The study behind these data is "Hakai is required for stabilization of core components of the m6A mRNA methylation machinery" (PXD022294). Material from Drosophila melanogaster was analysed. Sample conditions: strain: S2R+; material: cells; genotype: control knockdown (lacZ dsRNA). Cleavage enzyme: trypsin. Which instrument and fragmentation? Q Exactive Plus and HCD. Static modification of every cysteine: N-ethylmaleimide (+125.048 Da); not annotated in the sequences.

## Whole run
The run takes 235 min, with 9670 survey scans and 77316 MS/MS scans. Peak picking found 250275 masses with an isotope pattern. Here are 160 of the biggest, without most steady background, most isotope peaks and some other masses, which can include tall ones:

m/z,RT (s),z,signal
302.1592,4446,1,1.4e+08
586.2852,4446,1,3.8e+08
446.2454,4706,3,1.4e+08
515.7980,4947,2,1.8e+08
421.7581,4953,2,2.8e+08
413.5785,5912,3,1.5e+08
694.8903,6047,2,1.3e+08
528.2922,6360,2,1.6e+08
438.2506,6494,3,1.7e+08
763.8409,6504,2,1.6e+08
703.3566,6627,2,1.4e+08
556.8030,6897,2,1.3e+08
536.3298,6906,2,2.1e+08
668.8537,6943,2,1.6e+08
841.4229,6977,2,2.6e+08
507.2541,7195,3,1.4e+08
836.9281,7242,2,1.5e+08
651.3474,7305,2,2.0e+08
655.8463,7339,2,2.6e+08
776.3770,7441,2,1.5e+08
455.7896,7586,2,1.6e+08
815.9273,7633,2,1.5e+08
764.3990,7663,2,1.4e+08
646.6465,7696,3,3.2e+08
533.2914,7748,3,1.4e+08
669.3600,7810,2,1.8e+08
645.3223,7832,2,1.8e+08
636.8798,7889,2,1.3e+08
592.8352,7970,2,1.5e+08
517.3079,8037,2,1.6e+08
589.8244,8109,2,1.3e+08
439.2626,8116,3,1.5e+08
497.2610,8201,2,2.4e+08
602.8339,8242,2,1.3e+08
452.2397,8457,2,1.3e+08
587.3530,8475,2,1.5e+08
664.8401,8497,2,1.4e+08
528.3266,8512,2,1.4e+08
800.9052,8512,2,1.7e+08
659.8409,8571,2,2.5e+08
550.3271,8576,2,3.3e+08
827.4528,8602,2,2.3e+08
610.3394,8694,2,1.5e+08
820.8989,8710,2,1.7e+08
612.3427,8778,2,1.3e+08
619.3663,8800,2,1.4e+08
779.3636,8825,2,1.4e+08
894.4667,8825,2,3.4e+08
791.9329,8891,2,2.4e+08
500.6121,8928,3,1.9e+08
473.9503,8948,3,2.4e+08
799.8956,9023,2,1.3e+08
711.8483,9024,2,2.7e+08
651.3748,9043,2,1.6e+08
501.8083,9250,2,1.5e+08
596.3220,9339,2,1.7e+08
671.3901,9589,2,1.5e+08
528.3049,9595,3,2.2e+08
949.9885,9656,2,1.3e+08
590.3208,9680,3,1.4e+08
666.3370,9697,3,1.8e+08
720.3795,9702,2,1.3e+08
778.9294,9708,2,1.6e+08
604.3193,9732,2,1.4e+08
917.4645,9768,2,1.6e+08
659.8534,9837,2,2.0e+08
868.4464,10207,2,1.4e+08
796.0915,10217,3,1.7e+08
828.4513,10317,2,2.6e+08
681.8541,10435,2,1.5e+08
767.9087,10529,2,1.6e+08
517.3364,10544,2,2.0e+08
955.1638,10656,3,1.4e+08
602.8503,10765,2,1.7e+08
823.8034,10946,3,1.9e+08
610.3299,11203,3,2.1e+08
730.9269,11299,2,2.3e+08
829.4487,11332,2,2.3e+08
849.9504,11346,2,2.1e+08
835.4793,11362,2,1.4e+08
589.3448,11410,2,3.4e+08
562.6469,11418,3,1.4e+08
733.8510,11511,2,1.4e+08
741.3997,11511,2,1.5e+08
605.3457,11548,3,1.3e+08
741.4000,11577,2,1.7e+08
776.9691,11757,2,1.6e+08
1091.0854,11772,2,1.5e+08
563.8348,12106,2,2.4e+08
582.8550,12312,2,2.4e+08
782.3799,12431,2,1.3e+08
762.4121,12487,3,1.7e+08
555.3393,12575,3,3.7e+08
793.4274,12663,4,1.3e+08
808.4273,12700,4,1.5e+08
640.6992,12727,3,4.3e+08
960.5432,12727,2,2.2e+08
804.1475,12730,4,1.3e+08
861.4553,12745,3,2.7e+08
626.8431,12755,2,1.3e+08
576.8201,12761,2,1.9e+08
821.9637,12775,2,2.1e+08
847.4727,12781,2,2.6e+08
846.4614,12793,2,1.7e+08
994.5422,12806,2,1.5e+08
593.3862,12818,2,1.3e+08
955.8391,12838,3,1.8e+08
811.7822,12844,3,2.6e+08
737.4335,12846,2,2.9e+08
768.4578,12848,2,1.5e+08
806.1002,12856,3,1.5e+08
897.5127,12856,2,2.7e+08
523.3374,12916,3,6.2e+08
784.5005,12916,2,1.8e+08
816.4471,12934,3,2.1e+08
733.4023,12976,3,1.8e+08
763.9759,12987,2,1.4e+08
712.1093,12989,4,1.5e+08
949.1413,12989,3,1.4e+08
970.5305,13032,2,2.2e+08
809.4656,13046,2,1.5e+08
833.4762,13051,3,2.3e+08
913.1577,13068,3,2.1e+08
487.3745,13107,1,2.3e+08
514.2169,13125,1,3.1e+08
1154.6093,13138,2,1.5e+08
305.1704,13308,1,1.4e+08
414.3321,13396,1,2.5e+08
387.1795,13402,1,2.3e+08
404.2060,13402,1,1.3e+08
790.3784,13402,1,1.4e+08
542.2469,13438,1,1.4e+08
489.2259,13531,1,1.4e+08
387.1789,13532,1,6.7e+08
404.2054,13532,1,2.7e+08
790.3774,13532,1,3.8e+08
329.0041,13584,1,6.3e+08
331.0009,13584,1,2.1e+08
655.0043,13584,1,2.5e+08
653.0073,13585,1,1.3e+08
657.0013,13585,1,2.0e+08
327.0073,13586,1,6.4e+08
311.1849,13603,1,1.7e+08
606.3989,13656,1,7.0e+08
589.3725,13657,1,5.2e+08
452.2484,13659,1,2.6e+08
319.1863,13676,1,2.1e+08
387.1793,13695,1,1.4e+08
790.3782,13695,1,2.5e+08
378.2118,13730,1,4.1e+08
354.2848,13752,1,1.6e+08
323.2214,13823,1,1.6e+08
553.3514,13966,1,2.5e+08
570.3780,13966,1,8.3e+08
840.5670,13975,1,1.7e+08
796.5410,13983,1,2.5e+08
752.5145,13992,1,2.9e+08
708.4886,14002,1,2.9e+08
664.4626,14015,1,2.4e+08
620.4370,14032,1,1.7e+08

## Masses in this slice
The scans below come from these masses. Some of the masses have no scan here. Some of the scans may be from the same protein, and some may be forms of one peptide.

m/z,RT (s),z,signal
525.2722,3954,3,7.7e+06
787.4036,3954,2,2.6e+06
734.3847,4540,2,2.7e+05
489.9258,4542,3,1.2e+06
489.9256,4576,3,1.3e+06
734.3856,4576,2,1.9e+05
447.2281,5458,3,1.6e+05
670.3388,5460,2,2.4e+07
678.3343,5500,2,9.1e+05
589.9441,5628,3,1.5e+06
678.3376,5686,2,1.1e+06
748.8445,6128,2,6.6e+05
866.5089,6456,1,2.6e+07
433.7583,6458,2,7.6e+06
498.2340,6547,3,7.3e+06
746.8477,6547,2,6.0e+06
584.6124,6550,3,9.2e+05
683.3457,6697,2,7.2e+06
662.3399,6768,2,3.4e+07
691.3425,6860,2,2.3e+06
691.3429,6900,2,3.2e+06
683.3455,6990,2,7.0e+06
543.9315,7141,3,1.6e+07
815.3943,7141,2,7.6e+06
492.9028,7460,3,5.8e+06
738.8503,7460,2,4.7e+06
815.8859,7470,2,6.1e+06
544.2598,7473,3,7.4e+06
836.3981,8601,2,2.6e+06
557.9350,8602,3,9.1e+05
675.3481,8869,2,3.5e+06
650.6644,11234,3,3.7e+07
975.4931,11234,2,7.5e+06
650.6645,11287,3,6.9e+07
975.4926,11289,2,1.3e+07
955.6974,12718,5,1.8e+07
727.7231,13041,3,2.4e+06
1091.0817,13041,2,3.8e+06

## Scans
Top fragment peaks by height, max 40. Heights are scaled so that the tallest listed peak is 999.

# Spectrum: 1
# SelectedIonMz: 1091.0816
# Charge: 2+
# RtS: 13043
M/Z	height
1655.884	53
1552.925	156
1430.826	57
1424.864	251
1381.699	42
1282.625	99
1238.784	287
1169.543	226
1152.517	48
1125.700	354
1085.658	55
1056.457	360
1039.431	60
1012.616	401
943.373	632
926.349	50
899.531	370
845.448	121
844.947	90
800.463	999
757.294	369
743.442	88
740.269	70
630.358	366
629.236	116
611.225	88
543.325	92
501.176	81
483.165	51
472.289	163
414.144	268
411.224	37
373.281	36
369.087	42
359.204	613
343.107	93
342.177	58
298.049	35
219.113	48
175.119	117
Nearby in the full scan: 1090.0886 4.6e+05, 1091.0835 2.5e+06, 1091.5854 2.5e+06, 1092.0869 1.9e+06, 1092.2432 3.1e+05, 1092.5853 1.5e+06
Assigned peaks: {"y1 +R": 175.12, "y3 +PS": 359.20, "y4 +L": 472.29, "y5 +A": 543.33, "y6 +S": 630.36, "y7 +I": 743.44, "y8 +G": 800.46, "y9 +V": 899.53, "y10 +L": 1012.62, "y11 +L": 1125.70, "y12 +L": 1238.78, "y13 +W": 1424.86, "y14 +Q": 1552.93, "b2 +CN": 343.11, "b3 +A": 414.14, "b4 +S": 501.18, "b5 +Q": 629.24, "b6 +Q": 757.29, "b7 +W": 943.37, "b8 +L": 1056.46, "b9 +L": 1169.54, "b10 +L": 1282.63, "b11 +V": 1381.70, "y3-NH3": 342.18, "b4-H2O": 483.17, "b5-H2O": 611.23, "b6-NH3": 740.27, "b7-NH3": 926.35, "b8-NH3": 1039.43, "b9-NH3": 1152.52}
Proposed sequence: CNASQQWLLLVGISALPSR
Match probability: 99%

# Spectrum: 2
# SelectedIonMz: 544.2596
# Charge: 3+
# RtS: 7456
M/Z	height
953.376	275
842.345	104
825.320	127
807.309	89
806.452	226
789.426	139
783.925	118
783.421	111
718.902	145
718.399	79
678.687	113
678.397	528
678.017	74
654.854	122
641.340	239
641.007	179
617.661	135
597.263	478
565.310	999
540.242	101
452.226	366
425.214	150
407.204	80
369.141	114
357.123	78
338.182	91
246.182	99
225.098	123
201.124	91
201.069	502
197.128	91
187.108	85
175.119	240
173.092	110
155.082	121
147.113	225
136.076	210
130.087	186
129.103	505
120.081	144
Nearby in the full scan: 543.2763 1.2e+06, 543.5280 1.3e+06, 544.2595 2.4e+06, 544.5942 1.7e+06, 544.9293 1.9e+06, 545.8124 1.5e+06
Assigned peaks: {"y1 +R": 175.12, "y2 +Y": 338.18, "y3 +N": 452.23, "y4 +I": 565.31, "y5 +I": 678.40, "y6 +Q": 806.45, "b2 +HS": 225.10, "b4 +SL": 425.21, "b5 +N[+0.9840]": 540.24, "b6 +G": 597.26, "b7 +C": 825.32, "b8 +Q": 953.38, "y6-NH3": 789.43, "b4-H2O": 407.20, "b7-H2O": 807.31, "int. SL": 201.12, "int. CQ": 357.12, "Imm-Y": 136.08}
Proposed sequence: HSSLN[+0.9840]GCQIINYR
Match probability: 99%

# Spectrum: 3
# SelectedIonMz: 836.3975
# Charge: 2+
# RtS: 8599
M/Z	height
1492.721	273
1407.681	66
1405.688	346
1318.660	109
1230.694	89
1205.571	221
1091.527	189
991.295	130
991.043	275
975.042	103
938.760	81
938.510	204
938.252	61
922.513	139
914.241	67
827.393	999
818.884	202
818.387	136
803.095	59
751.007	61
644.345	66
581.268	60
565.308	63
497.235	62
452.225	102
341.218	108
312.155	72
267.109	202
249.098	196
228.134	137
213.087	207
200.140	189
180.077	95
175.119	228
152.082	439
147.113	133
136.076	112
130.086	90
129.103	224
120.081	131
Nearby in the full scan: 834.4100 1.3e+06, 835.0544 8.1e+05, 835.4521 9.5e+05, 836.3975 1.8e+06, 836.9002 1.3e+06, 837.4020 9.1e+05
Compared with scan 2, the neutral mass is about 41.02 Da heavier. The peaks in common include scan 2's y1, y3 and y4. Moved by the same mass: scan 2's b5 to 581.27.
Assigned peaks: {"y1 +R": 175.12, "y3 +NY": 452.23, "y4 +I": 565.31, "y8": 1091.53, "y9 +N": 1205.57, "y10 +L": 1318.66, "y11 +S": 1405.69, "y12 +S": 1492.72, "b1 +[+42.0106]-H": 180.08, "b2 +S": 267.11, "b5 +SLN": 581.27, "b2-H2O": 249.10, "a1": 152.08, "p-H2O++": 827.39, "int. LN-CO": 200.14, "int. LN": 228.13, "int. IIN": 341.22, "Imm-Y": 136.08}
Proposed sequence: [+42.0106]-HSSLNGCQIINYR
Match probability: 85%
Next best: other, 15%

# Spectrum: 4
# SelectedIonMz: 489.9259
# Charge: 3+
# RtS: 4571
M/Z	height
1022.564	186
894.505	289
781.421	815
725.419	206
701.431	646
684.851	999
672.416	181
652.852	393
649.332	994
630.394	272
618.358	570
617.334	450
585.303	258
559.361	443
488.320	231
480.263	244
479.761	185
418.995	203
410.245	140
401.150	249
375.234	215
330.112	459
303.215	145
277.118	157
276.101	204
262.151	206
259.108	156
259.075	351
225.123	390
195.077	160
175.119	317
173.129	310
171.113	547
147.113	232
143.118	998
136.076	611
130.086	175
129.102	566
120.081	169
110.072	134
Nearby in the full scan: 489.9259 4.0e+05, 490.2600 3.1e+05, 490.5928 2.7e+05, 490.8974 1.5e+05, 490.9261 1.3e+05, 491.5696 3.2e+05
Assigned peaks: {"y1 +K": 147.11, "y2 +R": 303.22, "y5 +SVE": 618.36, "y6 +Y": 781.42, "y7 +L": 894.51, "y8 +Q": 1022.56, "y9++ +M[+15.9949]": 585.30, "y11++ +GA": 649.33, "y12++ +A": 684.85, "b2 +VA": 171.11, "y1-H2O": 129.10, "y1-NH3": 130.09, "y11-CH4SO++": 617.33, "y12-CH4SO++": 652.85, "a2": 143.12, "int. M[+15.9949]Q": 276.10, "Imm-Y": 136.08}
Proposed sequence: VAGAM[+15.9949]QLYSVERK
Match probability: 99%

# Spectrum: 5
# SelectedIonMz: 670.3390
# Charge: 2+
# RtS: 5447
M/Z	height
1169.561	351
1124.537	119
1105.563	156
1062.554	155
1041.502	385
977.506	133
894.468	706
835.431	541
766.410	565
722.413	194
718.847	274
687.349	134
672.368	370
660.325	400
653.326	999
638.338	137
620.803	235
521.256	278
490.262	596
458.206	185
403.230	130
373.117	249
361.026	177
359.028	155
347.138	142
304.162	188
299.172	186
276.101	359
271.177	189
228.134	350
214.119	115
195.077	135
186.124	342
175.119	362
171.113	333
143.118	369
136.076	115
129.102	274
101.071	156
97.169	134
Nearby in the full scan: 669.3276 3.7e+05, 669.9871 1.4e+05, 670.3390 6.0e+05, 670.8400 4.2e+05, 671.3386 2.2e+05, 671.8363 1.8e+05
Compared with scan 4, this peptide measures about 128.09 Da lighter. The peaks in common include scan 4's b2. Moved by the same mass: scan 4's y2 to 175.12 (y1 here), y5 to 490.26 (y4 here), y6 to 653.33 (y5 here), y7 to 766.41 (y6 here), y8 to 894.47 (y7 here).
Assigned peaks: {"y1 +R": 175.12, "y2 +E": 304.16, "y3 +V": 403.23, "y4 +S": 490.26, "y5 +Y": 653.33, "y6 +L": 766.41, "y7 +Q": 894.47, "y8 +M[+15.9949]": 1041.50, "y8++": 521.26, "y10 +GA": 1169.56, "y11++ +A": 620.80, "b2 +VA": 171.11, "b3 +G": 228.13, "b4 +A": 299.17, "b7 +M[+15.9949]QL": 687.35, "y8-CH4SO": 977.51, "y10-CH4SO": 1105.56, "a2": 143.12, "a4": 271.18, "p-CH4SO++": 638.34, "int. M[+15.9949]Q": 276.10, "int. AM[+15.9949]Q": 347.14, "Imm-Q": 101.07, "Imm-Y": 136.08}
Proposed sequence: VAGAM[+15.9949]QLYSVER
Match probability: 99%

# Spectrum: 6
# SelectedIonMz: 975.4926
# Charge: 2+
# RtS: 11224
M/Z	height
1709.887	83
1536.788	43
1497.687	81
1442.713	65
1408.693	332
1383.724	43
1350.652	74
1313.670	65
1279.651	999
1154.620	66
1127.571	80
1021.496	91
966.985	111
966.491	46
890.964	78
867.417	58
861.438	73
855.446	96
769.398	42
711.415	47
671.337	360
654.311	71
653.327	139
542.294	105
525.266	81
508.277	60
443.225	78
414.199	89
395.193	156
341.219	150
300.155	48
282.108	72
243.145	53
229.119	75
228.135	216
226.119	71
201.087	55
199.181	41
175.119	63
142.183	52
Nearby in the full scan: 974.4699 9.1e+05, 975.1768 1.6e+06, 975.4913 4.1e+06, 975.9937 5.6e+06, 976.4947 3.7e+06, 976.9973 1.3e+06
Assigned peaks: {"y1 +R": 175.12, "y6": 867.42, "y10": 1279.65, "y11 +E": 1408.69, "y12 +K": 1536.79, "y14++ +AN": 861.44, "b2 +ID": 229.12, "b3 +A": 300.16, "b4 +N": 414.20, "b5 +K": 542.29, "b6 +E": 671.34, "b5-NH3": 525.27, "b6-H2O": 653.33, "b6-NH3": 654.31, "p-H2O++": 966.49, "p-NH3++": 966.99, "int. NK": 243.15, "int. ANKE": 443.23}
Proposed sequence: IDANKEPTTLFCFAVR
Match probability: 90%
Probably co-isolated: VQLIM[+15.9949]TDLGNAEDQIFK [z=2] - b2 228.14, b3 341.22, y9 1021.50, y12 1350.65, y13 1497.69

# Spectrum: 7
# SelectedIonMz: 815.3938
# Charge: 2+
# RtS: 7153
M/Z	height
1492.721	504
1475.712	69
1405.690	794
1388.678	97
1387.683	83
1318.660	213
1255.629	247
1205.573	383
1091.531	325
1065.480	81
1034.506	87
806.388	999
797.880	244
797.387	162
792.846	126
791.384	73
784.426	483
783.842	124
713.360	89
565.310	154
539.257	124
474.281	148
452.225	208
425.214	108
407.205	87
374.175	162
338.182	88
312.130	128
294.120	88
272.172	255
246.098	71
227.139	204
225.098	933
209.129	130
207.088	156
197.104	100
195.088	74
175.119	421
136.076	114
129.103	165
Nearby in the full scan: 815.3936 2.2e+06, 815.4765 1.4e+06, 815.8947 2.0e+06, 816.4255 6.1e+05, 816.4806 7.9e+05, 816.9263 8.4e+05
Against scan 2, this peptide measures about 0.98 Da lighter. The peaks in common include scan 2's b2, b4, y1, y2, y3 and y4. Moved by the same mass: scan 2's b5 to 539.26.
Assigned peaks: {"y1 +R": 175.12, "y2 +Y": 338.18, "y3 +N": 452.23, "y4 +I": 565.31, "y7 +CQI": 1034.51, "y8 +G": 1091.53, "y9 +N": 1205.57, "y10 +L": 1318.66, "y11 +S": 1405.69, "y12 +S": 1492.72, "b2 +HS": 225.10, "b3 +S": 312.13, "b4 +L": 425.21, "b5 +N": 539.26, "b9": 1065.48, "y11-H2O": 1387.68, "b2-H2O": 207.09, "b3-H2O": 294.12, "b4-H2O": 407.21, "a2": 197.10, "p-H2O++": 806.39, "Imm-Y": 136.08, "y11-H2O 13C": 1388.68}
Proposed sequence: HSSLNGCQIINYR
Match probability: 99%

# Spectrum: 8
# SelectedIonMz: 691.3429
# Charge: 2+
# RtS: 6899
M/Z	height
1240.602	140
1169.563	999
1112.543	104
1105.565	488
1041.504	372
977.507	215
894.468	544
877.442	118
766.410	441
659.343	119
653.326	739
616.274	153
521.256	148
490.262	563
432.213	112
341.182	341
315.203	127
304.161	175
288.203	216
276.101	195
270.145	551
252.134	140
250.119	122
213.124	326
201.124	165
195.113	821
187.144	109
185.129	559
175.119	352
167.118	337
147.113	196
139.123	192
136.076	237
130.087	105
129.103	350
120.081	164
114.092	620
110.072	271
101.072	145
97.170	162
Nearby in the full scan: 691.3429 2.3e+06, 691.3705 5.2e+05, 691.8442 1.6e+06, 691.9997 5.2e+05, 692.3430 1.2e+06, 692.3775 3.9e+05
Compared with scan 5, the neutral mass is about 42.01 Da heavier. The peaks in common include that scan's y2, y4, y5, y6, y7, y8, y8++ and y10. Shifted by that mass: that scan's b2 to 213.12, b3 to 270.15, b4 to 341.18.
Assigned peaks: {"y1 +R": 175.12, "y2 +E": 304.16, "y4 +SV": 490.26, "y5 +Y": 653.33, "y6 +L": 766.41, "y7 +Q": 894.47, "y8 +M[+15.9949]": 1041.50, "y8++": 521.26, "y9 +A": 1112.54, "y10 +G": 1169.56, "y11 +A": 1240.60, "b2 +[+42.0106]-VA": 213.12, "b3 +G": 270.15, "b4 +A": 341.18, "b6 +M[+15.9949]Q": 616.27, "y7-NH3": 877.44, "y8-CH4SO": 977.51, "y10-CH4SO": 1105.57, "b2-H2O": 195.11, "b3-H2O": 252.13, "a1": 114.09, "a2": 185.13, "p-CH4SO++": 659.34, "int. M[+15.9949]Q": 276.10, "Imm-Q": 101.07, "Imm-Y": 136.08}
Proposed sequence: [+42.0106]-VAGAM[+15.9949]QLYSVER
Match probability: 85%
Next best: other, 15%

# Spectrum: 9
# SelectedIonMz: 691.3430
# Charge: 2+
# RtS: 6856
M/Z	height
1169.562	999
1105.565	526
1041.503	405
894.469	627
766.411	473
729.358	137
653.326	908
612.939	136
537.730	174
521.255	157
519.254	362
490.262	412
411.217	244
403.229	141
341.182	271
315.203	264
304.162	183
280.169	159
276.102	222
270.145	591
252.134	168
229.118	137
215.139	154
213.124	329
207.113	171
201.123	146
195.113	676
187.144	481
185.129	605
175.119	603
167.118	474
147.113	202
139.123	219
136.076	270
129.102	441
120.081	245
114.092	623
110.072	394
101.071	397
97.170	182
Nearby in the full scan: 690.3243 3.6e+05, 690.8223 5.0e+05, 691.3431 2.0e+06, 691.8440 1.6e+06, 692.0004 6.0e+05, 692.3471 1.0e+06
Same precursor as scan 8. Recurring here: that scan's y2, y4, y5, y6, y7, y8, y8++ and y10.
Assigned peaks: {"y1 +R": 175.12, "y2 +E": 304.16, "y3 +V": 403.23, "y4 +S": 490.26, "y5 +Y": 653.33, "y6 +L": 766.41, "y7 +Q": 894.47, "y8 +M[+15.9949]": 1041.50, "y8++": 521.26, "y10 +GA": 1169.56, "b2 +[+42.0106]-VA": 213.12, "b3 +G": 270.15, "b4 +A": 341.18, "b7 +M[+15.9949]QL": 729.36, "y10-CH4SO": 1105.57, "b2-H2O": 195.11, "b3-H2O": 252.13, "a1": 114.09, "a2": 185.13, "int. VE-CO": 201.12, "int. VE": 229.12, "int. M[+15.9949]Q": 276.10, "Imm-Q": 101.07, "Imm-Y": 136.08}
Proposed sequence: [+42.0106]-VAGAM[+15.9949]QLYSVER
Match probability: 80%
Next best: other, 20%

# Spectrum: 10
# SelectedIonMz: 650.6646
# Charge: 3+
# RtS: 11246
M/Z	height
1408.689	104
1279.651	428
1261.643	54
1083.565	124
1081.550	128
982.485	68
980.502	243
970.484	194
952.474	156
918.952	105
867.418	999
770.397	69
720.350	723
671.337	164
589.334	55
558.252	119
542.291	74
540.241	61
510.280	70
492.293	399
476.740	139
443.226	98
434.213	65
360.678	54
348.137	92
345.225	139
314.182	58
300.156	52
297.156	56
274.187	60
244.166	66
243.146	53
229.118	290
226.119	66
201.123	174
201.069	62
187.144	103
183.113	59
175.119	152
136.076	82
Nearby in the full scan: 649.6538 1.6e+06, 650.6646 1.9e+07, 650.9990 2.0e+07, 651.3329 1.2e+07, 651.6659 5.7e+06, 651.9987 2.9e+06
The same neutral mass as scan 6, in a different charge state and at about the same time. The peaks in common include scan 6's b2, b3, b5, b6, y1, y6, y10 and y11.
Assigned peaks: {"y1 +R": 175.12, "y2 +V": 274.19, "y3 +A": 345.23, "y4 +F": 492.29, "y5 +C": 720.35, "y5++": 360.68, "y6 +F": 867.42, "y6++": 434.21, "y7 +L": 980.50, "y8 +T": 1081.55, "y10 +PT": 1279.65, "y11 +E": 1408.69, "y15++": 918.95, "b2 +ID": 229.12, "b3 +A": 300.16, "b5 +NK": 542.29, "b6 +E": 671.34, "b9 +PTT": 970.48, "b10 +L": 1083.57, "y10-H2O": 1261.64, "b9-H2O": 952.47, "b9-H2O++": 476.74, "a2": 201.12, "int. NK": 243.15, "int. ANK": 314.18, "int. ANKE": 443.23}
Proposed sequence: IDANKEPTTLFCFAVR
Match probability: 99%

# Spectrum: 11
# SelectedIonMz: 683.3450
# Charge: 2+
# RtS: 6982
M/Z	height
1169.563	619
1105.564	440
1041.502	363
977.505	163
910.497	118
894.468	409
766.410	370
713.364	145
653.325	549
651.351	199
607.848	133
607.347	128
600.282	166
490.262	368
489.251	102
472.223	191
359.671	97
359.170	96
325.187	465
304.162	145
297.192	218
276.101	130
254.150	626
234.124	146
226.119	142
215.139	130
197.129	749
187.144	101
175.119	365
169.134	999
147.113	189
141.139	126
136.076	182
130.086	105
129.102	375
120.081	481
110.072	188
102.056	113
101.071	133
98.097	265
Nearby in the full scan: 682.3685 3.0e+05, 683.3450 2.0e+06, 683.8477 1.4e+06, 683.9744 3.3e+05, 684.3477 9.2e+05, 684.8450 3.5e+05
Compared with scan 5, the neutral mass is about 26.01 Da heavier. Shared peaks include scan 5's y1, y2, y4, y5, y6, y7, y8 and y10. Moved by the same mass: scan 5's b2 to 197.13, b3 to 254.15, b4 to 325.19, b7 to 713.36.
Assigned peaks: {"y1 +R": 175.12, "y2 +E": 304.16, "y4 +SV": 490.26, "y5 +Y": 653.33, "y6 +L": 766.41, "y7 +Q": 894.47, "y8 +M[+15.9949]": 1041.50, "y10 +GA": 1169.56, "b2 +[+26.0157]-VA": 197.13, "b3 +G": 254.15, "b4 +A": 325.19, "b5 +M[+15.9949]": 472.22, "b6 +Q": 600.28, "b7 +L": 713.36, "y8-CH4SO": 977.51, "y10-CH4SO": 1105.56, "a1": 98.10, "a2": 169.13, "a4": 297.19, "p-CH4SO++": 651.35, "int. M[+15.9949]Q": 276.10, "Imm-Q": 101.07, "Imm-E": 102.06, "Imm-Y": 136.08}
Proposed sequence: [+26.0157]-VAGAM[+15.9949]QLYSVER
Match probability: 90%

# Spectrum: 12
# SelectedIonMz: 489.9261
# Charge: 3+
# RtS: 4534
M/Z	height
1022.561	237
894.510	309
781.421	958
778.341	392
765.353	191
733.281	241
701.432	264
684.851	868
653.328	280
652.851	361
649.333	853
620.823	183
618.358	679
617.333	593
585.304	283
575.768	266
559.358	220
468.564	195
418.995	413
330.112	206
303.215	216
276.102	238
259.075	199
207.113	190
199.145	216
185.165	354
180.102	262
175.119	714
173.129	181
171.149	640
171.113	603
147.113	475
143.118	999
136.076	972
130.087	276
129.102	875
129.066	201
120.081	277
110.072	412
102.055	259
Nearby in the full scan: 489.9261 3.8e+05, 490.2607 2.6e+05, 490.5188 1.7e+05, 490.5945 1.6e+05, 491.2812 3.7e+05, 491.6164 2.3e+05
Same precursor as scan 4. Recurring here: scan 4's y2, y5, y6, y7, y8, y9++, y11++ and y12++.
Assigned peaks: {"y1 +K": 147.11, "y2 +R": 303.22, "y5 +SVE": 618.36, "y6 +Y": 781.42, "y7 +L": 894.51, "y8 +Q": 1022.56, "y9++ +M[+15.9949]": 585.30, "y10++ +A": 620.82, "y11++ +G": 649.33, "y12++ +A": 684.85, "b2 +VA": 171.11, "y1-H2O": 129.10, "y1-NH3": 130.09, "y11-CH4SO++": 617.33, "y12-CH4SO++": 652.85, "a2": 143.12, "int. AG": 129.07, "int. M[+15.9949]Q": 276.10, "Imm-E": 102.06, "Imm-Y": 136.08}
Proposed sequence: VAGAM[+15.9949]QLYSVERK
Match probability: 99%

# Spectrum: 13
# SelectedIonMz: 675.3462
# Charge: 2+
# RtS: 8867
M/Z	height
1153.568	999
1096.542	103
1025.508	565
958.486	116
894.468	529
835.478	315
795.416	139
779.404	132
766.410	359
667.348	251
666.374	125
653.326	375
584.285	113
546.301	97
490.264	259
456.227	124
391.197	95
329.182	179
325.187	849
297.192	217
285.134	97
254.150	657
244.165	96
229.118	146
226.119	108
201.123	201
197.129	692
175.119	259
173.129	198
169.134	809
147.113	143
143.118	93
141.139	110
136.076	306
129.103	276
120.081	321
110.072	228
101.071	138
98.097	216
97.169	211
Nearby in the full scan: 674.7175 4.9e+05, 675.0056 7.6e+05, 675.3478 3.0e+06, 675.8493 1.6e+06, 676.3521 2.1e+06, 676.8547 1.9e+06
Compared with scan 11, the neutral mass is about 16.00 Da lighter. Recurring here: that scan's b2, b3, b4, y1, y4, y5, y6 and y7. Shifted by that mass: scan 11's b5 to 456.23, b6 to 584.29, y8 to 1025.51, y10 to 1153.57.
Assigned peaks: {"y1 +R": 175.12, "y4 +SVE": 490.26, "y5 +Y": 653.33, "y6 +L": 766.41, "y7 +Q": 894.47, "y8 +M": 1025.51, "y9 +A": 1096.54, "y10 +G": 1153.57, "b2 +[+26.0157]-VA": 197.13, "b3 +G": 254.15, "b4 +A": 325.19, "b5 +M": 456.23, "b6 +Q": 584.29, "a1": 98.10, "a2": 169.13, "a4": 297.19, "int. VE-CO": 201.12, "int. VE": 229.12, "Imm-Q": 101.07, "Imm-Y": 136.08}
Proposed sequence: [+26.0157]-VAGAMQLYSVER
Match probability: 90%

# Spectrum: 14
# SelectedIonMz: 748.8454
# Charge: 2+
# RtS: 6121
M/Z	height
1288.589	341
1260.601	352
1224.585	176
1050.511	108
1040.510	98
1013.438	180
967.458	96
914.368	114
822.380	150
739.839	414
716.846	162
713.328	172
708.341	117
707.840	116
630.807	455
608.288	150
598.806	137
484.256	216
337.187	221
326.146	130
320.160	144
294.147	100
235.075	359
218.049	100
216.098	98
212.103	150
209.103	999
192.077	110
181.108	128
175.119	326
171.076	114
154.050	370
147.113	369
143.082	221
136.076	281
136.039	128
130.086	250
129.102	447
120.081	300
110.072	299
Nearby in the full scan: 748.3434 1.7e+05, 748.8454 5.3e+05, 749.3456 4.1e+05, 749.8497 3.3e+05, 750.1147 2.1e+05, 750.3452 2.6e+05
Assigned peaks: {"y1 +K": 147.11, "y2 +W[+3.9949]": 337.19, "y3 +F": 484.26, "y8": 1040.51, "y10 +TM[+15.9949]": 1288.59, "y11++ +H": 713.33, "b2 +AH": 209.10, "b8": 914.37, "b9 +V": 1013.44, "y1-H2O": 129.10, "y1-NH3": 130.09, "y2-NH3": 320.16, "y10-CH4SO": 1224.59, "a2": 181.11, "p-CH4SO++": 716.85, "p-H2O++": 739.84, "Imm-H": 110.07, "Imm-F": 120.08}
Proposed sequence: AHTM[+15.9949]NEDVVFW[+3.9949]K
Match probability: 90%

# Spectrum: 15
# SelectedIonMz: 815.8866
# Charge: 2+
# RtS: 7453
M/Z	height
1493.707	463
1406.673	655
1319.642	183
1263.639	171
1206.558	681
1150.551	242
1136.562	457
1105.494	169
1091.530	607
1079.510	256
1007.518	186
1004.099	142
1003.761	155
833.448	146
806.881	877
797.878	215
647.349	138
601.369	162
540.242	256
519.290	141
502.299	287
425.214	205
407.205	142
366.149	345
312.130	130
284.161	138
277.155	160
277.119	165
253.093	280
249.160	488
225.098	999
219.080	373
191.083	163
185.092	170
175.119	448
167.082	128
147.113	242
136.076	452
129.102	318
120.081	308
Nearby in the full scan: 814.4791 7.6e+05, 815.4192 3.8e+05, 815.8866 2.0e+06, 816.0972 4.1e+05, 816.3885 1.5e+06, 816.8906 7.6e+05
Same neutral mass as scan 2, at another charge and at about the same time. Shared peaks include scan 2's b2, b4, b5 and y1.
Assigned peaks: {"y1 +R": 175.12, "y8": 1091.53, "y9 +N[+0.9840]": 1206.56, "y10 +L": 1319.64, "y11 +S": 1406.67, "y12 +S": 1493.71, "b2 +HS": 225.10, "b3 +S": 312.13, "b4 +L": 425.21, "b5 +N[+0.9840]": 540.24, "b4-H2O": 407.21, "p-H2O++": 806.88, "Imm-Y": 136.08}
Proposed sequence: HSSLN[+0.9840]GCQIINYR
Match probability: 99%

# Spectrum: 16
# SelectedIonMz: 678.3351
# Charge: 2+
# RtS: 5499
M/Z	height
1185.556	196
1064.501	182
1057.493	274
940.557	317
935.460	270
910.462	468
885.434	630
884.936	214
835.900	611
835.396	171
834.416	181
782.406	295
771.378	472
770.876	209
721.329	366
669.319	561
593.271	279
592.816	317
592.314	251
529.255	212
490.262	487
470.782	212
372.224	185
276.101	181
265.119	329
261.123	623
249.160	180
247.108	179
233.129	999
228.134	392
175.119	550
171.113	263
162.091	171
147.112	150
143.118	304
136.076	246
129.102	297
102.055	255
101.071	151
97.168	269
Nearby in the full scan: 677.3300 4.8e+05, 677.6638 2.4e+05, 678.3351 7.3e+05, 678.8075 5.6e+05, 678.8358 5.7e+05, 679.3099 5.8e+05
Assigned peaks: {"y1 +R": 175.12, "y4 +SVE": 490.26, "y8": 1057.49, "y8++": 529.26, "y10 +GA": 1185.56, "b2 +VA": 171.11, "b3 +G": 228.13, "a2": 143.12, "Imm-Q": 101.07, "Imm-E": 102.06, "Imm-Y": 136.08}
Proposed sequence: VAGAM[+31.9898]QLYSVER
Match probability: 40%
Next best: other, 60%

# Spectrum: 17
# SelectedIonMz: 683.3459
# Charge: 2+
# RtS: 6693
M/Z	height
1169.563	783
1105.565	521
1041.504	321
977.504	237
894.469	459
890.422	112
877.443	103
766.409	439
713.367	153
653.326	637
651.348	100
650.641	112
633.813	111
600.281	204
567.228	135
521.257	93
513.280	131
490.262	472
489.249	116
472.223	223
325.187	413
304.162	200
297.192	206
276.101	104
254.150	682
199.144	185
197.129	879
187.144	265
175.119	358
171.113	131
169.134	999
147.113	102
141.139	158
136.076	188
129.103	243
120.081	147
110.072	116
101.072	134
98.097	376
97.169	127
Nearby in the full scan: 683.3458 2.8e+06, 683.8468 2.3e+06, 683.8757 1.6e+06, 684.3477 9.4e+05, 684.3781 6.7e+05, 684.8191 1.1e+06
Same precursor as scan 11, but 5 min earlier. Shared peaks include that scan's y1, y2, y4, y5, y6, y7, y8 and y10.
Assigned peaks: {"y1 +R": 175.12, "y2 +E": 304.16, "y4 +SV": 490.26, "y5 +Y": 653.33, "y6 +L": 766.41, "y7 +Q": 894.47, "y8 +M[+15.9949]": 1041.50, "y8++": 521.26, "y10 +GA": 1169.56, "b2 +[+26.0157]-VA": 197.13, "b3 +G": 254.15, "b4 +A": 325.19, "b5 +M[+15.9949]": 472.22, "b6 +Q": 600.28, "b7 +L": 713.37, "y7-NH3": 877.44, "y8-CH4SO": 977.50, "y10-CH4SO": 1105.57, "a1": 98.10, "a2": 169.13, "a4": 297.19, "p-CH4SO++": 651.35, "int. M[+15.9949]Q": 276.10, "Imm-Q": 101.07, "Imm-Y": 136.08}
Proposed sequence: [+26.0157]-VAGAM[+15.9949]QLYSVER
Match probability: 85%
Next best: other, 15%

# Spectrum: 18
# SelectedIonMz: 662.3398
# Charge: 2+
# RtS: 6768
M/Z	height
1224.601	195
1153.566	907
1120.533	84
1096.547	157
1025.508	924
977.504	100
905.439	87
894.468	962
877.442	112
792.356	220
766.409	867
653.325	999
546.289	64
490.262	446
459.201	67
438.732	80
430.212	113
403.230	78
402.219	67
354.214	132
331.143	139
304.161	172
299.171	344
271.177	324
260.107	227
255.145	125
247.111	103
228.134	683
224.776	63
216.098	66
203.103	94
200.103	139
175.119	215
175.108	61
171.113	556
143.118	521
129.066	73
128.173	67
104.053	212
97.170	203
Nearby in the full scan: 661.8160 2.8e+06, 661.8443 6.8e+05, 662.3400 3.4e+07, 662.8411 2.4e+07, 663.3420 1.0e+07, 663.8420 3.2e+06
Compared with scan 5, the neutral mass is about 16.00 Da lighter. Recurring here: that scan's b4, y1, y2, y3, y4, y5, y6 and y7. Moved by the same mass: that scan's y8 to 1025.51, y10 to 1153.57.
Assigned peaks: {"y1 +R": 175.12, "y2 +E": 304.16, "y3 +V": 403.23, "y4 +S": 490.26, "y5 +Y": 653.33, "y6 +L": 766.41, "y7 +Q": 894.47, "y8 +M": 1025.51, "y9 +A": 1096.55, "y10 +G": 1153.57, "y11 +A": 1224.60, "b2 +VA": 171.11, "b3 +G": 228.13, "b4 +A": 299.17, "b5 +M": 430.21, "y7-NH3": 877.44, "y7-H2O++": 438.73, "a2": 143.12, "a4": 271.18, "a5": 402.22, "int. AG": 129.07, "int. AGA": 200.10, "int. MQ": 260.11, "int. AMQ": 331.14, "Imm-M": 104.05}
Proposed sequence: VAGAMQLYSVER
Match probability: 99%

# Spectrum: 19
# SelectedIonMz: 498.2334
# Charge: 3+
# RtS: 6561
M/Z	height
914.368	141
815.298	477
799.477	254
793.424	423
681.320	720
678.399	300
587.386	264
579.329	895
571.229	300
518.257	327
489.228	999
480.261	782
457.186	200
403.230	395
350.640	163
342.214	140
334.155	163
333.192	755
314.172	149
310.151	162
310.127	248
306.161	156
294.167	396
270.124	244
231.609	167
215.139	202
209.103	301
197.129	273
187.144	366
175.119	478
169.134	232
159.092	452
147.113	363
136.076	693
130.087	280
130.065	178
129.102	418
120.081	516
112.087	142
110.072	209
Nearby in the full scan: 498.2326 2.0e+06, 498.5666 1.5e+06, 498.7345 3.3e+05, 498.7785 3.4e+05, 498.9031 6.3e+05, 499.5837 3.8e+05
Relative to scan 14, this peptide measures about 4.00 Da lighter. Shared peaks include scan 14's b2, b8 and y1. Shifted by that mass: that scan's y2 to 333.19, y3 to 480.26.
Assigned peaks: {"y1 +K": 147.11, "y2 +W": 333.19, "y3 +F": 480.26, "y4 +V": 579.33, "y5 +V": 678.40, "y6 +D": 793.42, "b2 +AH": 209.10, "b3 +T": 310.15, "b4 +M[+15.9949]": 457.19, "b5 +N": 571.23, "b6++ +E": 350.64, "b7 +D": 815.30, "b8 +V": 914.37, "y1-H2O": 129.10, "y1-NH3": 130.09, "int. FW-CO": 306.16, "int. DVV": 314.17, "int. FW": 334.16, "Imm-H": 110.07, "Imm-F": 120.08, "Imm-W": 159.09}
Proposed sequence: AHTM[+15.9949]NEDVVFWK
Match probability: 99%

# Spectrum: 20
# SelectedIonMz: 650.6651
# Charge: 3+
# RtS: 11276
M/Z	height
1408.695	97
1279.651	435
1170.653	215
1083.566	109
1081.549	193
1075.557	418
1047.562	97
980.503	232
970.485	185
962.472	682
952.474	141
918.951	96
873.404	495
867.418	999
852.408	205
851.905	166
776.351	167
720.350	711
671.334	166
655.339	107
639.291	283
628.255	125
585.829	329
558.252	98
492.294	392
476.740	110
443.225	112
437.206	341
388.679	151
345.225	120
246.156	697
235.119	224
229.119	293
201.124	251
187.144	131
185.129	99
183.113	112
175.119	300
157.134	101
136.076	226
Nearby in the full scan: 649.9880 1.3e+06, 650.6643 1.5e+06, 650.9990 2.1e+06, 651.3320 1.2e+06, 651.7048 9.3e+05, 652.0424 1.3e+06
Same precursor as scan 10 and at about the same time. Shared peaks include that scan's y4, y5, y6, y7, y8, y10, y11 and y15++.
Assigned peaks: {"y1 +R": 175.12, "y3 +AV": 345.23, "y4 +F": 492.29, "y5 +C": 720.35, "y6 +F": 867.42, "y7 +L": 980.50, "y8 +T": 1081.55, "y10 +PT": 1279.65, "y11 +E": 1408.70, "y15++": 918.95, "b2 +ID": 229.12, "b6": 671.33, "b9 +PTT": 970.49, "b10 +L": 1083.57, "b8-NH3": 852.41, "b9-H2O": 952.47, "b9-H2O++": 476.74, "a2": 201.12, "int. ANKE": 443.23}
Proposed sequence: IDANKEPTTLFCFAVR
Match probability: 99%

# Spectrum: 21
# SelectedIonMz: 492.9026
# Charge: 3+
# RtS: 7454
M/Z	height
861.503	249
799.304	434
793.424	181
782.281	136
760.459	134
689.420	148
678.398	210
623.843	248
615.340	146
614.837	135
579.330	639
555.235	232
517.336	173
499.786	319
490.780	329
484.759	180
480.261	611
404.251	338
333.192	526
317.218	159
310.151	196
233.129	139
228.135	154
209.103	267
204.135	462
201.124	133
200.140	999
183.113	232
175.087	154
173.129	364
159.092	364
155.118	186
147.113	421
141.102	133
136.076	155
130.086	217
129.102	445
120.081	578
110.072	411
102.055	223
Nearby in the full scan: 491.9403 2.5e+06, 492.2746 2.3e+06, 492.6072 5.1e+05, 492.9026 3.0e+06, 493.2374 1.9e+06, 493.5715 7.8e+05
Against scan 19, this peptide measures about 15.99 Da lighter. Shared peaks include scan 19's b2, b3, y1, y2, y3, y4, y5 and y6. Shifted by that mass: scan 19's b5 to 555.24, b7 to 799.30.
Assigned peaks: {"y1 +K": 147.11, "y2 +W": 333.19, "y3 +F": 480.26, "y4 +V": 579.33, "y5 +V": 678.40, "y6 +D": 793.42, "b2 +AH": 209.10, "b3 +T": 310.15, "b5 +MN": 555.24, "b7 +ED": 799.30, "y1-H2O": 129.10, "y1-NH3": 130.09, "b7-NH3": 782.28, "Imm-E": 102.06, "Imm-H": 110.07, "Imm-F": 120.08, "Imm-W": 159.09}
Proposed sequence: AHTMNEDVVFWK
Match probability: 99%
Probably co-isolated: NLTFHTAATLSIGK [z=3] - y2 204.14, b2 228.14, y3 317.22, y4 404.25, y5 517.34, y7 689.42, y8 760.46, y9 861.50

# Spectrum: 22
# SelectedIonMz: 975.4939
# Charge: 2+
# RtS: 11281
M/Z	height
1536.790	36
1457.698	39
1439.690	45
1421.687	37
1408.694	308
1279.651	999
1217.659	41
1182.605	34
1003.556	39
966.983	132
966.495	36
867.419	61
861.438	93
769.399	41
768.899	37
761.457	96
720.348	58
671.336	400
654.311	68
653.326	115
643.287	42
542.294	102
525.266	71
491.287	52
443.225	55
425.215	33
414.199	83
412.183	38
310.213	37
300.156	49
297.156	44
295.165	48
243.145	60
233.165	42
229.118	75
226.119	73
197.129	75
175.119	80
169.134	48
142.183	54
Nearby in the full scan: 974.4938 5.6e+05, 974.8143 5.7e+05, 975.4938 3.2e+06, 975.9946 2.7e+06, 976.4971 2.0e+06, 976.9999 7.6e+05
Same neutral mass as scan 20, in a different charge state and at about the same time. The peaks in common include that scan's b2, b6, y1, y5, y6, y10 and y11.
Assigned peaks: {"y1 +R": 175.12, "y5": 720.35, "y6 +F": 867.42, "y9 +TTL": 1182.61, "y10 +P": 1279.65, "y11 +E": 1408.69, "y12 +K": 1536.79, "y12++": 768.90, "y14++ +AN": 861.44, "b2 +ID": 229.12, "b3 +A": 300.16, "b4 +N": 414.20, "b5 +K": 542.29, "b6 +E": 671.34, "b5-NH3": 525.27, "b6-H2O": 653.33, "b6-NH3": 654.31, "p-H2O++": 966.50, "p-NH3++": 966.98, "int. NK": 243.15, "int. ANKE": 443.23, "y12++ 13C": 769.40}
Proposed sequence: IDANKEPTTLFCFAVR
Match probability: 99%

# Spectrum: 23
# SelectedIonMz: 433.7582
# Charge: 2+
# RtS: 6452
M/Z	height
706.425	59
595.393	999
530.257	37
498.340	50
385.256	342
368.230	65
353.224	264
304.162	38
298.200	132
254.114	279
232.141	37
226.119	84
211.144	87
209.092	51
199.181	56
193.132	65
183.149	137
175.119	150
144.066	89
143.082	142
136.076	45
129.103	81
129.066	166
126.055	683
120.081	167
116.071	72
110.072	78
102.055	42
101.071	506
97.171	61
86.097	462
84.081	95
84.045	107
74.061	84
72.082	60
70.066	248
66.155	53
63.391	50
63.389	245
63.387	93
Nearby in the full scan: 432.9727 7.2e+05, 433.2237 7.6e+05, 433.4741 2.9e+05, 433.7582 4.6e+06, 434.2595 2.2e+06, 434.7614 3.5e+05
Assigned peaks: {"y1 +R": 175.12, "y3 +PI": 385.26, "y4 +L": 498.34, "y5 +P": 595.39, "y5++": 298.20, "b1 +[+42.0106]-T": 144.07, "y3-NH3": 368.23, "y6-NH3": 706.43, "b2-H2O": 254.11, "a1": 116.07, "int. PL-CO": 183.15, "int. PL": 211.14, "int. QP": 226.12, "Imm-P": 70.07, "Imm-T": 74.06, "Imm-Q-NH3": 84.05, "Imm-L/I": 86.10, "Imm-Q": 101.07}
Proposed sequence: [+42.0106]-TQPLPIR
Match probability: 99%

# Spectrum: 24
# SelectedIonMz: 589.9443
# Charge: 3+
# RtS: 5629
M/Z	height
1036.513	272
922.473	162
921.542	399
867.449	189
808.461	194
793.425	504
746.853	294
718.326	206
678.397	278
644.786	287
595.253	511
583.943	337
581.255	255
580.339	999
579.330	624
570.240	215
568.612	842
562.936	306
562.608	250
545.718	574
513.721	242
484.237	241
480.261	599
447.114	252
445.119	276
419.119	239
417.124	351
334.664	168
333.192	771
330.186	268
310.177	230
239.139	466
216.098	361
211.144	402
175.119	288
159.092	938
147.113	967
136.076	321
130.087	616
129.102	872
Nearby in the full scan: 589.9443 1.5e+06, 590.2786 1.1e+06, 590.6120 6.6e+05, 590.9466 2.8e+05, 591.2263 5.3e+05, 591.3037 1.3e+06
Against scan 19, the neutral mass is about 275.13 Da heavier. The peaks in common include that scan's y1, y2, y3, y4, y5 and y6. Moved by the same mass: scan 19's b2 to 484.24 (b4 here).
Assigned peaks: {"y1 +K": 147.11, "y2 +W": 333.19, "y3 +F": 480.26, "y4 +V": 579.33, "y5 +V": 678.40, "y6 +D": 793.43, "y7 +E": 922.47, "y8 +N": 1036.51, "y12++": 746.85, "b4": 484.24, "b9++": 545.72, "b10++ +V": 595.25, "b11++ +V": 644.79, "b12++ +F": 718.33, "y1-H2O": 129.10, "y1-NH3": 130.09, "p-CH4SO+++": 568.61, "p-H2O+++": 583.94, "Imm-W": 159.09}
Proposed sequence: M[+15.9949]KAHTM[+15.9949]NEDVVFWK
Match probability: 99%

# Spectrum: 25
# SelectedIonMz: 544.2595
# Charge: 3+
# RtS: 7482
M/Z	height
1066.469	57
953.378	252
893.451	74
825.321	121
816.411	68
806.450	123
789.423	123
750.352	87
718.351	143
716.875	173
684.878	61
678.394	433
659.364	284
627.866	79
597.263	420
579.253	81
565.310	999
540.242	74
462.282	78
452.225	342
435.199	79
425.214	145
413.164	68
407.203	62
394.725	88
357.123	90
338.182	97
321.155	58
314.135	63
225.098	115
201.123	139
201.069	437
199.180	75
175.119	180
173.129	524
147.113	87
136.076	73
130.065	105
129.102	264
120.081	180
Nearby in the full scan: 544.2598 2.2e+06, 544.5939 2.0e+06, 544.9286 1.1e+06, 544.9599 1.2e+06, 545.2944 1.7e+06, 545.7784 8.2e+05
The same precursor as scan 2 and at about the same time. Shared peaks include that scan's b7, b8, y1, y2, y3, y4, y5 and y6.
Assigned peaks: {"y1 +R": 175.12, "y2 +Y": 338.18, "y3 +N": 452.23, "y4 +I": 565.31, "y5 +I": 678.39, "y6 +Q": 806.45, "b2 +HS": 225.10, "b4 +SL": 425.21, "b5 +N[+0.9840]": 540.24, "b6 +G": 597.26, "b7 +C": 825.32, "b7++": 413.16, "b8 +Q": 953.38, "b9 +I": 1066.47, "y2-NH3": 321.16, "y3-NH3": 435.20, "y6-NH3": 789.42, "b4-H2O": 407.20, "b6-H2O": 579.25, "int. SL-CO": 173.13, "int. SL": 201.12, "int. CQ": 357.12, "Imm-Y": 136.08}
Proposed sequence: HSSLN[+0.9840]GCQIINYR
Match probability: 99%

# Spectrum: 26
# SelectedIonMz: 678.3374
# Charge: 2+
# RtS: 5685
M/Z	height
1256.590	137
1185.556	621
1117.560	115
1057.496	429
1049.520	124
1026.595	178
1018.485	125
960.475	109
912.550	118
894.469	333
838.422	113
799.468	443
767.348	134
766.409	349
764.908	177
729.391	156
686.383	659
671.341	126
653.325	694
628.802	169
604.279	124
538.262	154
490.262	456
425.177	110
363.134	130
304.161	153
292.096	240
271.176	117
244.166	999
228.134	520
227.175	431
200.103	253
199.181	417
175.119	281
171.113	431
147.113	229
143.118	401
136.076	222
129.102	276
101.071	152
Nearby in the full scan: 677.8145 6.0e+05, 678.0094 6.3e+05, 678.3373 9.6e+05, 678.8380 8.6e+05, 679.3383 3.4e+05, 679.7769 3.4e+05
Compared with scan 18, this peptide measures about 32.00 Da heavier. Shared peaks include scan 18's b2, b3, y1, y2, y4, y5, y6 and y7. Shifted by that mass: scan 18's y8 to 1057.50, y10 to 1185.56, y11 to 1256.59.
Assigned peaks: {"y1 +R": 175.12, "y2 +E": 304.16, "y4 +SV": 490.26, "y5 +Y": 653.33, "y6 +L": 766.41, "y7 +Q": 894.47, "y8 +M[+31.9898]": 1057.50, "y10 +GA": 1185.56, "y11 +A": 1256.59, "y11++": 628.80, "b2 +VA": 171.11, "b3 +G": 228.13, "a2": 143.12, "int. AGA": 200.10, "int. M[+31.9898]Q": 292.10, "int. AM[+31.9898]Q": 363.13, "Imm-Q": 101.07, "Imm-Y": 136.08}
Proposed sequence: VAGAM[+31.9898]QLYSVER
Match probability: 90%

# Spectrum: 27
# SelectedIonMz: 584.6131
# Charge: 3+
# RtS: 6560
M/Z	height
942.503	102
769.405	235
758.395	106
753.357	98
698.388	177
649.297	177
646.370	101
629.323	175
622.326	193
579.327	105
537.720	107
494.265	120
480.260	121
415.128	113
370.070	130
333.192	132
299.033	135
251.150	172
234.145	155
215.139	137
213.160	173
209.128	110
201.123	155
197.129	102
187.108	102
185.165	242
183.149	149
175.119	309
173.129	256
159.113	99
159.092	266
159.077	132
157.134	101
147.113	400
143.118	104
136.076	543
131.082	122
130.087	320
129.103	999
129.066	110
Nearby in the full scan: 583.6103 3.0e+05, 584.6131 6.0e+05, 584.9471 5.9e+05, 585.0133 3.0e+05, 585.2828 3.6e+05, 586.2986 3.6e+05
Against scan 24, the neutral mass is about 15.99 Da lighter. Recurring here: scan 24's y1, y2, y3 and y4. Moved by the same mass, divided by the ion's charge: scan 24's b9++ to 537.72.
Assigned peaks: {"y1 +K": 147.11, "y2 +W": 333.19, "y3 +F": 480.26, "y4 +V": 579.33, "b9++": 537.72, "y1-H2O": 129.10, "y1-NH3": 130.09, "Imm-W": 159.09}
Proposed sequence: MKAHTM[+15.9949]NEDVVFWK
Match probability: 50%
Next best: M[+15.9949]KAHTMNEDVVFWK, 40%

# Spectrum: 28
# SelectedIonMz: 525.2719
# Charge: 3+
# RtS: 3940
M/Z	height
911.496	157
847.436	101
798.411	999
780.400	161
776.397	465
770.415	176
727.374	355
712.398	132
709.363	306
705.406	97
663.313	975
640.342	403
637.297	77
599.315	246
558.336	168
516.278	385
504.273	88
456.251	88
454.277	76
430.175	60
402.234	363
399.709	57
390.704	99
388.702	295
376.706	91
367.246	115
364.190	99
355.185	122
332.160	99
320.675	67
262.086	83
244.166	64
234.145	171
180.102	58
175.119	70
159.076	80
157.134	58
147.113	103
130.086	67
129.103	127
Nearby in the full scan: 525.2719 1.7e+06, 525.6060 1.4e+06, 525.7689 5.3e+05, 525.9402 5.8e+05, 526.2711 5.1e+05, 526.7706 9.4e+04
Assigned peaks: {"y1 +K": 147.11, "y2 +S": 234.15, "y4 +PA": 402.23, "y5 +N": 516.28, "y6 +M[+15.9949]": 663.31, "y6++": 332.16, "y7 +I": 776.40, "y7++": 388.70, "y8 +A": 847.44, "b3 +RPI": 367.25, "b4 +S": 454.28, "b6 +AD": 640.34, "b6++": 320.68, "b7 +S": 727.37, "b7++": 364.19, "b8 +A": 798.41, "b8++": 399.71, "b9 +I": 911.50, "b9++": 456.25, "y1-H2O": 129.10, "y1-NH3": 130.09, "y6-CH4SO": 599.32, "y7-CH4SO": 712.40, "b3-H2O++": 175.12, "b7-H2O++": 355.19, "b8-H2O": 780.40, "b8-H2O++": 390.70, "a8": 770.42, "int. SA": 159.08, "int. M[+15.9949]N": 262.09, "int. M[+15.9949]NPA": 430.18}
Proposed sequence: RPISADSAIM[+15.9949]NPASK
Match probability: 99%

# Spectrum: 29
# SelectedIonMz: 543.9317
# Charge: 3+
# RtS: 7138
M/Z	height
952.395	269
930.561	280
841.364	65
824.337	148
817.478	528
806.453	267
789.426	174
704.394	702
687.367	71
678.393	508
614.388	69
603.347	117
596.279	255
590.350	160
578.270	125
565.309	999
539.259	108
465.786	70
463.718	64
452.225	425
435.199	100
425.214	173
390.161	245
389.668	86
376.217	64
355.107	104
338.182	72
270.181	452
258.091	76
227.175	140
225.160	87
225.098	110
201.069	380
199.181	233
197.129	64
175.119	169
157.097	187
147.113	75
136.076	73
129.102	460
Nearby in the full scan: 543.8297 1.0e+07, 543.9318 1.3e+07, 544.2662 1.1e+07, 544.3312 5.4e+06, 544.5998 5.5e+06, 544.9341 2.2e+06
The same neutral mass as scan 7, at another charge and at about the same time. Recurring here: that scan's b2, b4, b5, y1, y2, y3 and y4.
Assigned peaks: {"y1 +R": 175.12, "y2 +Y": 338.18, "y3 +N": 452.23, "y4 +I": 565.31, "y5 +I": 678.39, "y6 +Q": 806.45, "b2 +HS": 225.10, "b4 +SL": 425.21, "b5 +N": 539.26, "b6 +G": 596.28, "b7 +C": 824.34, "b8 +Q": 952.40, "y3-NH3": 435.20, "y6-NH3": 789.43, "b6-H2O": 578.27, "int. II-CO": 199.18, "int. II": 227.18, "Imm-Y": 136.08}
Proposed sequence: HSSLNGCQIINYR
Match probability: 99%
Probably co-isolated: GVLLNTLSAAK [z=2] - y1 147.11, b2 157.10, b3 270.18, y4 376.22, y6 590.35, y7 704.39, y8 817.48, y9 930.56

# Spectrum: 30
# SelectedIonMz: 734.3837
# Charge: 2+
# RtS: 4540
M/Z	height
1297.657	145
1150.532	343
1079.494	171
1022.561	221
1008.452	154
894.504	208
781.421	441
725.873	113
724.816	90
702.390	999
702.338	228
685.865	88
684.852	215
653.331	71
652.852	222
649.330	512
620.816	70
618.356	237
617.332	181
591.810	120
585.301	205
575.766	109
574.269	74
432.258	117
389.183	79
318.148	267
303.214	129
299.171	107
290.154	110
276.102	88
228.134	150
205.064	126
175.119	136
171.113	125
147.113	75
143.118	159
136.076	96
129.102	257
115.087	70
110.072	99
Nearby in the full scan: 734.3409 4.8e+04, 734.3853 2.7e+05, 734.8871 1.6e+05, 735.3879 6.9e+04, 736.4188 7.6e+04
The same neutral mass as scan 4, in a different charge state. Shared peaks include scan 4's y2, y5, y6, y7, y8, y9++, y11++ and y12++.
Assigned peaks: {"y1 +K": 147.11, "y2 +R": 303.21, "y3 +E": 432.26, "y5 +SV": 618.36, "y6 +Y": 781.42, "y7 +L": 894.50, "y8 +Q": 1022.56, "y9++ +M[+15.9949]": 585.30, "y10++ +A": 620.82, "y11 +G": 1297.66, "y11++": 649.33, "y12++ +A": 684.85, "b2 +VA": 171.11, "b3 +G": 228.13, "b4 +A": 299.17, "b6 +M[+15.9949]Q": 574.27, "y1-H2O": 129.10, "y11-CH4SO++": 617.33, "y12-CH4SO++": 652.85, "a2": 143.12, "p-CH4SO++": 702.39, "p-NH3++": 725.87, "int. M[+15.9949]Q": 276.10, "int. M[+15.9949]QL": 389.18, "Imm-Y": 136.08}
Proposed sequence: VAGAM[+15.9949]QLYSVERK
Match probability: 99%

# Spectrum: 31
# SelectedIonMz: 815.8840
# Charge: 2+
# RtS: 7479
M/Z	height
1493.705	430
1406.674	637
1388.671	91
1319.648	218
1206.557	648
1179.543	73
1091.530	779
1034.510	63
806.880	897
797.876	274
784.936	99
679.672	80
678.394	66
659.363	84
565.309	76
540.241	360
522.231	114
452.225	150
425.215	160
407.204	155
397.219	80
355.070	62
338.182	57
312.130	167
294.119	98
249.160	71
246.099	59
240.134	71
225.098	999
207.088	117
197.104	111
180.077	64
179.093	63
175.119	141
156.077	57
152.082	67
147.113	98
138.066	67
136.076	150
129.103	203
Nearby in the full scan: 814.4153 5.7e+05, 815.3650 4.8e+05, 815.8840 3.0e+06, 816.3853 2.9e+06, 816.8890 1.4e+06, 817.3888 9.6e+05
The same neutral mass as scan 25, at another charge and at about the same time. Recurring here: that scan's b2, b4, b5, y1, y2, y3, y4 and y5.
Assigned peaks: {"y1 +R": 175.12, "y2 +Y": 338.18, "y3 +N": 452.23, "y4 +I": 565.31, "y5 +I": 678.39, "y7 +CQ": 1034.51, "y8 +G": 1091.53, "y9 +N[+0.9840]": 1206.56, "y10 +L": 1319.65, "y11 +S": 1406.67, "y12 +S": 1493.71, "b2 +HS": 225.10, "b3 +S": 312.13, "b4 +L": 425.22, "b5 +N[+0.9840]": 540.24, "b10": 1179.54, "y11-H2O": 1388.67, "b2-H2O": 207.09, "b3-H2O": 294.12, "b4-H2O": 407.20, "b5-H2O": 522.23, "a2": 197.10, "a4": 397.22, "p-H2O++": 806.88, "Imm-Y": 136.08}
Proposed sequence: HSSLN[+0.9840]GCQIINYR
Match probability: 99%

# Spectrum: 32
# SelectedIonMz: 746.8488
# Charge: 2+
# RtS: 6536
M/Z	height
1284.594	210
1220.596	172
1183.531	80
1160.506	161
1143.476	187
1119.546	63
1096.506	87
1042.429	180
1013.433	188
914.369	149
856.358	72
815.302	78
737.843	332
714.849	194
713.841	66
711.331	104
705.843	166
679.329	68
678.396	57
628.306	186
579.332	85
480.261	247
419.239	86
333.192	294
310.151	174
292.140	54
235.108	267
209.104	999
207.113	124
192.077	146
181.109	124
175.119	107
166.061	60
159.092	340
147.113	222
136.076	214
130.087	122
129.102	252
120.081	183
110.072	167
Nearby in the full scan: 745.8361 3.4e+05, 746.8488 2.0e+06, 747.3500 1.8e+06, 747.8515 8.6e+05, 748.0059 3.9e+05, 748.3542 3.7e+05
Same neutral mass as scan 19, in a different charge state and at about the same time. Recurring here: that scan's b3, b7, b8, y1, y2, y3, y4 and y5.
Assigned peaks: {"y1 +K": 147.11, "y2 +W": 333.19, "y3 +F": 480.26, "y4 +V": 579.33, "y5 +V": 678.40, "y10": 1284.59, "y11++ +H": 711.33, "b2 +AH": 209.10, "b3 +T": 310.15, "b7": 815.30, "b8 +V": 914.37, "b9 +V": 1013.43, "b10 +F": 1160.51, "y1-H2O": 129.10, "y1-NH3": 130.09, "y9-CH4SO": 1119.55, "y10-CH4SO": 1220.60, "y11-CH4SO++": 679.33, "b3-H2O": 292.14, "b10-CH4SO": 1096.51, "b10-NH3": 1143.48, "a2": 181.11, "p-CH4SO++": 714.85, "p-H2O++": 737.84, "Imm-H": 110.07, "Imm-F": 120.08, "Imm-W": 159.09}
Proposed sequence: AHTM[+15.9949]NEDVVFWK
Match probability: 99%

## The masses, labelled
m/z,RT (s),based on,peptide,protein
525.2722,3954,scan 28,RPISADSAIM[+15.9949]NPASK,Chc
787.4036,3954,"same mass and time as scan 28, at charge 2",RPISADSAIM[+15.9949]NPASK,Chc
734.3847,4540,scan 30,VAGAM[+15.9949]QLYSVERK,Chc
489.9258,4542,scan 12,VAGAM[+15.9949]QLYSVERK,Chc
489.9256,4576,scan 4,VAGAM[+15.9949]QLYSVERK,Chc
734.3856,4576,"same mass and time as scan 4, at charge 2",VAGAM[+15.9949]QLYSVERK,Chc
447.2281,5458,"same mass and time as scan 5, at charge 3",VAGAM[+15.9949]QLYSVER,Chc
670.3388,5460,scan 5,VAGAM[+15.9949]QLYSVER,Chc
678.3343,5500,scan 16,VAGAM[+31.9898]QLYSVER (only a guess),"Chc, if the peptide is right"
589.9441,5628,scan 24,M[+15.9949]KAHTM[+15.9949]NEDVVFWK,Chc
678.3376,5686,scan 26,VAGAM[+31.9898]QLYSVER,Chc
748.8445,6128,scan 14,AHTM[+15.9949]NEDVVFW[+3.9949]K,Chc
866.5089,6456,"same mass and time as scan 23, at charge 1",[+42.0106]-TQPLPIR,Chc
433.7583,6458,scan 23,[+42.0106]-TQPLPIR,Chc
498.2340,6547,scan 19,AHTM[+15.9949]NEDVVFWK,Chc
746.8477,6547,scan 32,AHTM[+15.9949]NEDVVFWK,Chc
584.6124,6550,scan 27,MKAHTM[+15.9949]NEDVVFWK (site uncertain),Chc
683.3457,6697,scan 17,[+26.0157]-VAGAM[+15.9949]QLYSVER,Chc
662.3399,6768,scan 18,VAGAMQLYSVER,Chc
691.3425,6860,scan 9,[+42.0106]-VAGAM[+15.9949]QLYSVER (uncertain),"Chc, if the peptide is right"
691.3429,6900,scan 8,[+42.0106]-VAGAM[+15.9949]QLYSVER,Chc
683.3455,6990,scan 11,[+26.0157]-VAGAM[+15.9949]QLYSVER,Chc
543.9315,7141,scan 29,HSSLNGCQIINYR,Chc
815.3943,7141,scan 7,HSSLNGCQIINYR,Chc
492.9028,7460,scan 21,AHTMNEDVVFWK,Chc
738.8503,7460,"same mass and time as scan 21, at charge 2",AHTMNEDVVFWK,Chc
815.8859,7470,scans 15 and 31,HSSLN[+0.9840]GCQIINYR,Chc
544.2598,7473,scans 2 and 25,HSSLN[+0.9840]GCQIINYR,Chc
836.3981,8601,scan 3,[+42.0106]-HSSLNGCQIINYR,Chc
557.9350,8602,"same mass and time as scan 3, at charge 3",[+42.0106]-HSSLNGCQIINYR,Chc
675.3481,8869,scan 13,[+26.0157]-VAGAMQLYSVER,Chc
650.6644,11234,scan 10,IDANKEPTTLFCFAVR,Chc
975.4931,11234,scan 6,IDANKEPTTLFCFAVR,Chc
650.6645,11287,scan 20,IDANKEPTTLFCFAVR,Chc
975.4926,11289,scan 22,IDANKEPTTLFCFAVR,Chc
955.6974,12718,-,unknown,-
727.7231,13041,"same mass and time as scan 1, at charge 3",CNASQQWLLLVGISALPSR,Chc
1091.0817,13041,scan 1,CNASQQWLLLVGISALPSR,Chc

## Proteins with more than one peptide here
- Scans 1, 2, 3, 4, 5, 6, 7, 8, 10, 11, 12, 13, 14, 15, 17, 18, 19, 20, 21, 22, 23, 24, 25, 26, 27, 28, 29, 30, 31 and 32: 9 peptides of Clathrin heavy chain (Chc, P29742). These scans cover residues 2-8, 64-78, 99-112, 145-189 and 206-221 of its 1678 residues. Scans 9 and 16 may belong here too.